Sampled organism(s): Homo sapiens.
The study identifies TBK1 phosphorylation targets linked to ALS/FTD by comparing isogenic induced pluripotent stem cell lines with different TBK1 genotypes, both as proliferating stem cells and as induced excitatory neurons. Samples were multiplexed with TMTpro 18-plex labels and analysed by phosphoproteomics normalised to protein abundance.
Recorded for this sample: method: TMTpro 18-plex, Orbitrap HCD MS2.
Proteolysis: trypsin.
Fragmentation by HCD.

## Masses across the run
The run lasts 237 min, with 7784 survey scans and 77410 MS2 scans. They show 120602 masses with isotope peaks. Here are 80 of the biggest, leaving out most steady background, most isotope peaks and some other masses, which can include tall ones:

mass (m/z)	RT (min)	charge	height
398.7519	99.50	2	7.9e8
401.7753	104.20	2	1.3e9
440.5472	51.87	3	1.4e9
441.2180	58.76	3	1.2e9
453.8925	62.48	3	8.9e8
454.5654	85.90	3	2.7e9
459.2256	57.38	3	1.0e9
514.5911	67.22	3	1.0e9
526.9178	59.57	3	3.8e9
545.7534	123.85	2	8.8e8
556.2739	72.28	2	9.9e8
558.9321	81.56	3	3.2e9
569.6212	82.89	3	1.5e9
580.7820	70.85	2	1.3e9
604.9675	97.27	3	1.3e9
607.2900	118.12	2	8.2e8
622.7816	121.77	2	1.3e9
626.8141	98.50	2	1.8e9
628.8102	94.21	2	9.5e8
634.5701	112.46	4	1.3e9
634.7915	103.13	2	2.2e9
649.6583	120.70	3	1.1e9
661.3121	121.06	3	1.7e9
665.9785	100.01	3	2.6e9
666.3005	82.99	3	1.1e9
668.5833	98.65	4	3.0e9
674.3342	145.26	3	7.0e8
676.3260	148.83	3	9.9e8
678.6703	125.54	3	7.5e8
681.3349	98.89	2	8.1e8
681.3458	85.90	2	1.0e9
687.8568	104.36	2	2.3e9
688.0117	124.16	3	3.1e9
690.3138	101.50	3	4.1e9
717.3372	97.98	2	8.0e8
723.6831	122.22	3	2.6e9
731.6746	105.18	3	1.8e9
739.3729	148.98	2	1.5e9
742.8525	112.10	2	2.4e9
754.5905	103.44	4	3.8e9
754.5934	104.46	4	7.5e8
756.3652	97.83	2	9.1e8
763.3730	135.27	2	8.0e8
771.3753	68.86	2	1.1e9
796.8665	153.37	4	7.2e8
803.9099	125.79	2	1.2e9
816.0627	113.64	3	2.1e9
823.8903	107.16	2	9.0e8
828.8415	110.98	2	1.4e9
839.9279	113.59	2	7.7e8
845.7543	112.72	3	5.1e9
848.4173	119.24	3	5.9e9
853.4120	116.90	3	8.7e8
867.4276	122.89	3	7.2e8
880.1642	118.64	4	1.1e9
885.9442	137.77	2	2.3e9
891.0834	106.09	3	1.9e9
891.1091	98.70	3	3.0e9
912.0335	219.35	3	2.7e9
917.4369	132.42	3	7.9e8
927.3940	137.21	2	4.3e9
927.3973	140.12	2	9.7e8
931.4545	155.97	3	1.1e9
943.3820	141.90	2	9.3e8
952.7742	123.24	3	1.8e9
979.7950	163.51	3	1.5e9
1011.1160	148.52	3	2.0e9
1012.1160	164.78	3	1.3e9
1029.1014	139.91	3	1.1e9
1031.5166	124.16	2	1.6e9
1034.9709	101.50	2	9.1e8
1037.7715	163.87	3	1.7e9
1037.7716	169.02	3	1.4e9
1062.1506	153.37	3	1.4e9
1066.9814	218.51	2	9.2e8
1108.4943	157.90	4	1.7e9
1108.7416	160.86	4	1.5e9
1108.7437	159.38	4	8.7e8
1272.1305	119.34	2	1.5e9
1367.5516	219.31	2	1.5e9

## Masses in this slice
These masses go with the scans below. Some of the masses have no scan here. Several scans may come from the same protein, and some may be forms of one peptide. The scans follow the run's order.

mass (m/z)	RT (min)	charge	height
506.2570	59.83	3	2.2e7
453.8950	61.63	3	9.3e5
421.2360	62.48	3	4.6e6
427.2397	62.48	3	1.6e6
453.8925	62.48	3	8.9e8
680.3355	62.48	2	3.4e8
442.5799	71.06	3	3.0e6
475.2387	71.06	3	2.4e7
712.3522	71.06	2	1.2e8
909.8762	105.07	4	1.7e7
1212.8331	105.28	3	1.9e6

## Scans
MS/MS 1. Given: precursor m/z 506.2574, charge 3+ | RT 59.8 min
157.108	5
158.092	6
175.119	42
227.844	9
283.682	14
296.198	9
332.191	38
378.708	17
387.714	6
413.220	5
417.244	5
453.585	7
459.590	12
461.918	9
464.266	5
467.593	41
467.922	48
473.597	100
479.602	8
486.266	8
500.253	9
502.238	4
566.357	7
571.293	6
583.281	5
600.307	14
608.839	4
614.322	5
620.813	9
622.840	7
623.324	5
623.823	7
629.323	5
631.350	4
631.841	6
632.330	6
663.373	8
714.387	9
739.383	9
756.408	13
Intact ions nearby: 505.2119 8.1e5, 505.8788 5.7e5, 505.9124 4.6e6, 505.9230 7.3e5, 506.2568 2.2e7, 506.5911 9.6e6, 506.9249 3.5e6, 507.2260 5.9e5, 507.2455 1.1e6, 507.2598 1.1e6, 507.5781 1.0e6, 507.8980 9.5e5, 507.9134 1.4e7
Annotated peaks: none made
Putative peptide: no confident match

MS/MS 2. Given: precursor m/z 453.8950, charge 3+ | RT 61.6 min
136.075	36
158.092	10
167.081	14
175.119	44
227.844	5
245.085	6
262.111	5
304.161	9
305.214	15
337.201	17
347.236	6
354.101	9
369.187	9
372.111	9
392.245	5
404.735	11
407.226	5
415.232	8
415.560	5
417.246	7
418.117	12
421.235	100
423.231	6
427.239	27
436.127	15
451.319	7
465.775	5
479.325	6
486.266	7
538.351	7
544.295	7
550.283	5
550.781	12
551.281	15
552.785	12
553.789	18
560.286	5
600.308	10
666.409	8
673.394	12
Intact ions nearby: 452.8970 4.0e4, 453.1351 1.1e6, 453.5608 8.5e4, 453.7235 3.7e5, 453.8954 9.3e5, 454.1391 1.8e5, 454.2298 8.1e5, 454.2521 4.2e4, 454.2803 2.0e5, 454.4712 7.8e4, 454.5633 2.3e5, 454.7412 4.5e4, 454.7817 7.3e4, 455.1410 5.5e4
Annotated peaks:
158.09	y1-NH3
175.12	y1
304.16	y2
305.21	intact tag
392.25	b1
417.25	y3
421.24	precursor-H3PO4+++
423.23	b5-H3PO4++
486.27	y4-H3PO4
544.30	b7-H3PO4++
600.31	y5-H3PO4
Putative peptide: [TMTpro]-SNRNS[Phospho]IER
Estimated confidence: confident
Next best: n/a
From: Arginine/serine-rich protein PNISR (PNISR, Q8TF01)

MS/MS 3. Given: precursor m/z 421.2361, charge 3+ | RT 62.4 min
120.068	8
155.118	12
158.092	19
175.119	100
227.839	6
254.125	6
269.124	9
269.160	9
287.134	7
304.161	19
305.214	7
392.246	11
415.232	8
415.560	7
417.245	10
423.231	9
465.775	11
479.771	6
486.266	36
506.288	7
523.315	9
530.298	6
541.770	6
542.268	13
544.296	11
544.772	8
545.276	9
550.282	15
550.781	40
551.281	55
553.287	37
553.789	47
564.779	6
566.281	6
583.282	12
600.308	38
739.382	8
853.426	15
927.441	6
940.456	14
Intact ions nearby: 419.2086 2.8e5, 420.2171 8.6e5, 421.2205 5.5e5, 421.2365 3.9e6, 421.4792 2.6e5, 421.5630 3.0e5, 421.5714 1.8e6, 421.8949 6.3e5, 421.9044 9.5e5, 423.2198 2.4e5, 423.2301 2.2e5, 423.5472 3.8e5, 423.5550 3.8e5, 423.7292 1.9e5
Compared with scan 2, this peptide measures about 97.98 Da lighter. The peaks in common include scan 2's b1, y1, y2 and y3.
Annotated peaks:
158.09	y1-NH3
175.12	y1
287.13	y2-NH3
304.16	y2
305.21	intact tag
392.25	b1
415.23	precursor-H2O+++
415.56	precursor-NH3+++
417.25	y3
423.23	b5++
479.77	b6++
486.27	y4
506.29	b2
544.30	b7++
583.28	y5-NH3
600.31	y5
739.38	y6-NH3
853.43	y7-NH3
Putative peptide: [TMTpro]-SNRNS[Dehydrated]IER
Estimated confidence: probable
Next best: n/a
From: Arginine/serine-rich protein PNISR (PNISR, Q8TF01)

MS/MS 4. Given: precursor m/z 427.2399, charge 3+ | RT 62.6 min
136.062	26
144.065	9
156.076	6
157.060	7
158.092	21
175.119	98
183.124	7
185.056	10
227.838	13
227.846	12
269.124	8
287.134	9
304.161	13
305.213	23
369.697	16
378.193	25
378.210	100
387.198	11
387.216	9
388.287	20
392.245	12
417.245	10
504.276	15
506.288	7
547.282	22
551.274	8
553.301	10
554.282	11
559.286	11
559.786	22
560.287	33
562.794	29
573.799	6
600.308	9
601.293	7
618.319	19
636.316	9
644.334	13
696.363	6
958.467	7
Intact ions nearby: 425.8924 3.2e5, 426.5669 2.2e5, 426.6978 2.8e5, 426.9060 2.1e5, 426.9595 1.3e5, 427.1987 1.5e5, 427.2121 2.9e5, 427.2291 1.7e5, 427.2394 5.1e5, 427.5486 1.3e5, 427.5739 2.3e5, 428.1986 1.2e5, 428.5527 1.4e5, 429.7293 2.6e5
Relative to scan 3, this peptide measures about 18.01 Da heavier. The peaks in common include scan 3's b1, b2, y1, y2 and y3. Shifted by that mass, divided by the ion's charge: that scan's b7++ to 553.30, y4 to 504.28, y5 to 618.32.
Annotated peaks:
158.09	y1-NH3
175.12	y1
287.13	y2-NH3
304.16	y2
305.21	intact tag
392.25	b1
417.25	y3
504.28	y4
506.29	b2
553.30	b7++
600.31	y5-H2O
601.29	y5-NH3
618.32	y5
Putative peptide: [TMTpro]-SNRNSIER
Estimated confidence: confident
Next best: n/a
From: Arginine/serine-rich protein PNISR (PNISR, Q8TF01)

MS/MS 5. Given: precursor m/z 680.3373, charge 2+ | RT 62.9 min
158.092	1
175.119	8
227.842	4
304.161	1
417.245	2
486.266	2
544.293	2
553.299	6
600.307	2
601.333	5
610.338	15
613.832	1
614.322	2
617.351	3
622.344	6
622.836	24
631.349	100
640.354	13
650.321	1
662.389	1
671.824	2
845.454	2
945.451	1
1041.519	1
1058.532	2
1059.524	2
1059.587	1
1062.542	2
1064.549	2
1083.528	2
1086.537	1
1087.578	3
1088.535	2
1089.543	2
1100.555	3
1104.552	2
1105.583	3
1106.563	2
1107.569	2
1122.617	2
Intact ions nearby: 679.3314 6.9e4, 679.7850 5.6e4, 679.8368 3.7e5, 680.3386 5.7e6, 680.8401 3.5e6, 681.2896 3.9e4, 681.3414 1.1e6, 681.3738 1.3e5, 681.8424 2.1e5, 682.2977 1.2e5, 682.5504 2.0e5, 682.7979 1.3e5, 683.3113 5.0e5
Same neutral mass as scan 2, in a different charge state. Recurring here: that scan's y1, y2 and y3.
Annotated peaks:
158.09	y1-NH3
175.12	y1
304.16	y2
417.25	y3
486.27	y4-H3PO4
544.29	b7-H3PO4++
600.31	y5-H3PO4
631.35	precursor-H3PO4++
662.39	b3
671.82	precursor-NH3++
845.45	b5-H3PO4
1087.58	b7-H3PO4
Putative peptide: [TMTpro]-SNRNS[Phospho]IER
Estimated confidence: confident
Next best: n/a
From: Arginine/serine-rich protein PNISR (PNISR, Q8TF01)

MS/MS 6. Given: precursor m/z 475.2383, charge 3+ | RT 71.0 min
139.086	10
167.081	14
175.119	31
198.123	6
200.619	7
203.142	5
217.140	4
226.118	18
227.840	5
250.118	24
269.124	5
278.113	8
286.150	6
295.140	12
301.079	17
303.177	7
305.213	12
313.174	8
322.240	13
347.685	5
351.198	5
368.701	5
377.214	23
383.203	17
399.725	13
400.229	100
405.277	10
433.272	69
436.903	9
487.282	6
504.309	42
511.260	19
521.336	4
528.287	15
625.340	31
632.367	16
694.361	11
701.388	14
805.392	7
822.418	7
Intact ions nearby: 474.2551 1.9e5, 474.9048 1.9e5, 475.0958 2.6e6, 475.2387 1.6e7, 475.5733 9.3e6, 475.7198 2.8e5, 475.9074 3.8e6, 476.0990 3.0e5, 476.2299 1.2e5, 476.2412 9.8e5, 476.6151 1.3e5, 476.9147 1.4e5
Annotated peaks:
175.12	y1
198.12	internal PQ-CO
200.62	y3++
226.12	internal PQ
286.15	y2-NH3
303.18	y2
305.21	intact tag
313.17	y5++
347.69	y6-H3PO4++
383.20	y3-NH3
400.23	y3
405.28	a1
433.27	b1
487.28	b2-NH3
504.31	b2
511.26	y4-NH3
528.29	y4
625.34	y5
632.37	b3
694.36	y6-H3PO4
701.39	b4-H3PO4
822.42	y7-H3PO4
Putative peptide: [TMTpro]-QAQS[Phospho]PQPQR
Estimated confidence: confident
Next best: n/a
From: Synapsin-3 (SYN3, O14994)

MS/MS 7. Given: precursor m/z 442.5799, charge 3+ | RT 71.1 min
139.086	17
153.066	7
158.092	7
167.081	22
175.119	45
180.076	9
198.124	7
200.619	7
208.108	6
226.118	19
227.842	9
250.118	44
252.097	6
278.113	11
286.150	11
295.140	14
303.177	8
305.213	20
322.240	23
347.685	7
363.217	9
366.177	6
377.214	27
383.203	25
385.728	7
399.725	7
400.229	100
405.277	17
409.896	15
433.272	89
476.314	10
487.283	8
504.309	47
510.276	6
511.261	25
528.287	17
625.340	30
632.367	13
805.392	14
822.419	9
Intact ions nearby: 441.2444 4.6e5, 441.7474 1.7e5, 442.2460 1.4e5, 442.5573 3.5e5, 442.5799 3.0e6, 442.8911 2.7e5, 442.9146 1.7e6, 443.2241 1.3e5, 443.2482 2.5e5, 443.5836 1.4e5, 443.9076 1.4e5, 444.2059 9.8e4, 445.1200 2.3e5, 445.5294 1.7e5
Relative to scan 6, this peptide measures about 97.98 Da lighter. The peaks in common include that scan's b2, b3, y1, y2, y3, y3++, y4 and y5.
Annotated peaks:
139.09	internal S[Dehydrated]P-CO
158.09	y1-NH3
167.08	internal S[Dehydrated]P
175.12	y1
198.12	internal PQ-CO
200.62	y3++
226.12	internal PQ
286.15	y2-NH3
295.14	internal QS[Dehydrated]P
303.18	y2
305.21	intact tag
347.69	y6++
366.18	internal AQS[Dehydrated]P
383.20	y3-NH3
400.23	y3
405.28	a1
433.27	b1
476.31	a2
487.28	b2-NH3
504.31	b2
510.28	y4-H2O
511.26	y4-NH3
528.29	y4
625.34	y5
632.37	b3
805.39	y7-NH3
822.42	y7
Putative peptide: [TMTpro]-QAQS[Dehydrated]PQPQR
Estimated confidence: probable
Next best: n/a
From: Synapsin-3 (SYN3, O14994)

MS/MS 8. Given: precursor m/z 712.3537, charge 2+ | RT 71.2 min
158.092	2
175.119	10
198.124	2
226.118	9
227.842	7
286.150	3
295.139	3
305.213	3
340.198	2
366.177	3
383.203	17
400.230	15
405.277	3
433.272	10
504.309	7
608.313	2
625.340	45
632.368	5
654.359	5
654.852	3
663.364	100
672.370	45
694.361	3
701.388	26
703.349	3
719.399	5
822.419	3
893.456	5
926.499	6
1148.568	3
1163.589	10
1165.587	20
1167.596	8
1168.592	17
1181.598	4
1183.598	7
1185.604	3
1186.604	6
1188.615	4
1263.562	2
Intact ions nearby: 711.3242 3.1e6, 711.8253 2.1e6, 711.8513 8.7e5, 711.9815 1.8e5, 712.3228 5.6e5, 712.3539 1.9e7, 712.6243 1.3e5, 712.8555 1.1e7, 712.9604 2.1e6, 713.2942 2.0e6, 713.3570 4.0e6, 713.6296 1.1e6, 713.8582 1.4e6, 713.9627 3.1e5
Same neutral mass as scan 6, at another charge and at about the same time. Shared peaks include scan 6's b1, b2, b3, y1, y3 and y5.
Annotated peaks:
158.09	y1-NH3
175.12	y1
198.12	internal PQ-CO
226.12	internal PQ
286.15	y2-NH3
305.21	intact tag
383.20	y3-NH3
400.23	y3
405.28	a1
433.27	b1
504.31	b2
608.31	y5-NH3
625.34	y5
632.37	b3
663.36	precursor-H3PO4++
694.36	y6-H3PO4
701.39	b4-H3PO4
703.35	precursor-H2O++
822.42	y7-H3PO4
893.46	y8-H3PO4
926.50	b6-H3PO4
Putative peptide: [TMTpro]-QAQS[Phospho]PQPQR
Estimated confidence: confident
Next best: n/a
From: Synapsin-3 (SYN3, O14994)

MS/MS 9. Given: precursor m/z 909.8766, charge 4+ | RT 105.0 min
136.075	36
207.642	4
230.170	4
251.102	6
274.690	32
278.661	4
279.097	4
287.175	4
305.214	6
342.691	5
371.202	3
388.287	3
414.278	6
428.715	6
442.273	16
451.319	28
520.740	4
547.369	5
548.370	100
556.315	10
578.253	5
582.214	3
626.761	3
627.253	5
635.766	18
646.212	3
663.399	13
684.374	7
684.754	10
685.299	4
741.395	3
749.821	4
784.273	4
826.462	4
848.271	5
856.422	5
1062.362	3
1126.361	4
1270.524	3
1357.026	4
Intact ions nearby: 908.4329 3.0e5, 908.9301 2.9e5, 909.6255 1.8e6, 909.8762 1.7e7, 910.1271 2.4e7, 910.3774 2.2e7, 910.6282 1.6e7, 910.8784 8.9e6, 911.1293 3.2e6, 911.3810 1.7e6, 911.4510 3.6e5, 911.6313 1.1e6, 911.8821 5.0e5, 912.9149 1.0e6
Annotated peaks:
136.08	imm. Y
251.10	internal DY-CO
274.69	y2++
278.66	b2++
279.10	internal DY
305.21	intact tag
342.69	b3++
371.20	b4++
414.28	a1
428.72	b5++
442.27	b1
451.32	y1
520.74	b7-H3PO4++
548.37	y2
556.32	b2
578.25	b8-H3PO4++
635.77	b9-H3PO4++
646.21	internal PM[Oxidation]DGND
663.40	y3
684.37	b3
684.75	b9++
685.30	b10-H3PO4++
741.40	b4
749.82	b11-H3PO4++
826.46	y4
856.42	b5
1270.52	b9-H3PO4
1357.03	b22-H3PO4++
Putative peptide: [TMTpro]-HNQGDS[Phospho]DDDVEETHPM[Oxidation]DGNDSDYDPK[TMTpro]
Estimated confidence: confident
Next best: n/a
From: REST corepressor 3 (RCOR3, Q9P2K3)

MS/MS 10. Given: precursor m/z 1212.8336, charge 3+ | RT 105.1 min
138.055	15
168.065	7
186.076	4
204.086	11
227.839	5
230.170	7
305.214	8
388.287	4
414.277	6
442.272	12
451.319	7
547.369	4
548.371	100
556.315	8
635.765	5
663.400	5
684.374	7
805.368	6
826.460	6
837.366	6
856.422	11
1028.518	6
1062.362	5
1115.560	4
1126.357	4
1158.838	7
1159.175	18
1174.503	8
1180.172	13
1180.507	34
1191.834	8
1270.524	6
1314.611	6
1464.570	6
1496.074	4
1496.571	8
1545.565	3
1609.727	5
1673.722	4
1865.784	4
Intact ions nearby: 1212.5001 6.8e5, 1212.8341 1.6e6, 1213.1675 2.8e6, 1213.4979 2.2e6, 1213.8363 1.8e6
Same neutral mass as scan 9, at another charge and at about the same time. Recurring here: that scan's b1, b2, b3, b5, y1, y2, y3 and y4.
Annotated peaks:
305.21	intact tag
414.28	a1
442.27	b1
451.32	y1
548.37	y2
556.32	b2
635.77	b9-H3PO4++
663.40	y3
684.37	b3
805.37	y12-CH4SO++
826.46	y4
837.37	y12++
856.42	b5
1028.52	y6
1180.17	precursor-H3PO4+++
1180.51	precursor-H3PO4+++ isotope
1270.52	b9-H3PO4
1314.61	y9
1496.07	b24-H3PO4++
1496.57	b24-H3PO4++ isotope
1609.73	y12-CH4SO
1673.72	y12
1865.78	b14-H3PO4
Putative peptide: [TMTpro]-HNQGDS[Phospho]DDDVEETHPM[Oxidation]DGNDSDYDPK[TMTpro]
Estimated confidence: probable
Next best: n/a
From: REST corepressor 3 (RCOR3, Q9P2K3)

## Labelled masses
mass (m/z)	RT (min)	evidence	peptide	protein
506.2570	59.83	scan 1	unlabelled	-
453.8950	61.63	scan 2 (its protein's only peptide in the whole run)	[TMTpro]-SNRNS[Phospho]IER	PNISR (rests on one peptide)
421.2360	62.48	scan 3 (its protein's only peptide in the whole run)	[TMTpro]-SNRNS[Dehydrated]IER	PNISR (rests on one peptide)
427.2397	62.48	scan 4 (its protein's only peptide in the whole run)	[TMTpro]-SNRNSIER	PNISR (rests on one peptide)
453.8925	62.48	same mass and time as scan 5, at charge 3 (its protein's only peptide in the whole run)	[TMTpro]-SNRNS[Phospho]IER	PNISR (rests on one peptide)
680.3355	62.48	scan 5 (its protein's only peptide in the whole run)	[TMTpro]-SNRNS[Phospho]IER	PNISR (rests on one peptide)
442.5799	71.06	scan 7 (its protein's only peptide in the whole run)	[TMTpro]-QAQS[Dehydrated]PQPQR	SYN3 (rests on one peptide)
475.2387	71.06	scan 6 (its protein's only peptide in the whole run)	[TMTpro]-QAQS[Phospho]PQPQR	SYN3 (rests on one peptide)
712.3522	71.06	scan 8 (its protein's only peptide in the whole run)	[TMTpro]-QAQS[Phospho]PQPQR	SYN3 (rests on one peptide)
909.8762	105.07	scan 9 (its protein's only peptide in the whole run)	[TMTpro]-HNQGDS[Phospho]DDDVEETHPM[Oxidation]DGNDSDYDPK[TMTpro]	RCOR3 (rests on one peptide)
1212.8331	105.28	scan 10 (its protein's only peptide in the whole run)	[TMTpro]-HNQGDS[Phospho]DDDVEETHPM[Oxidation]DGNDSDYDPK[TMTpro]	RCOR3 (rests on one peptide)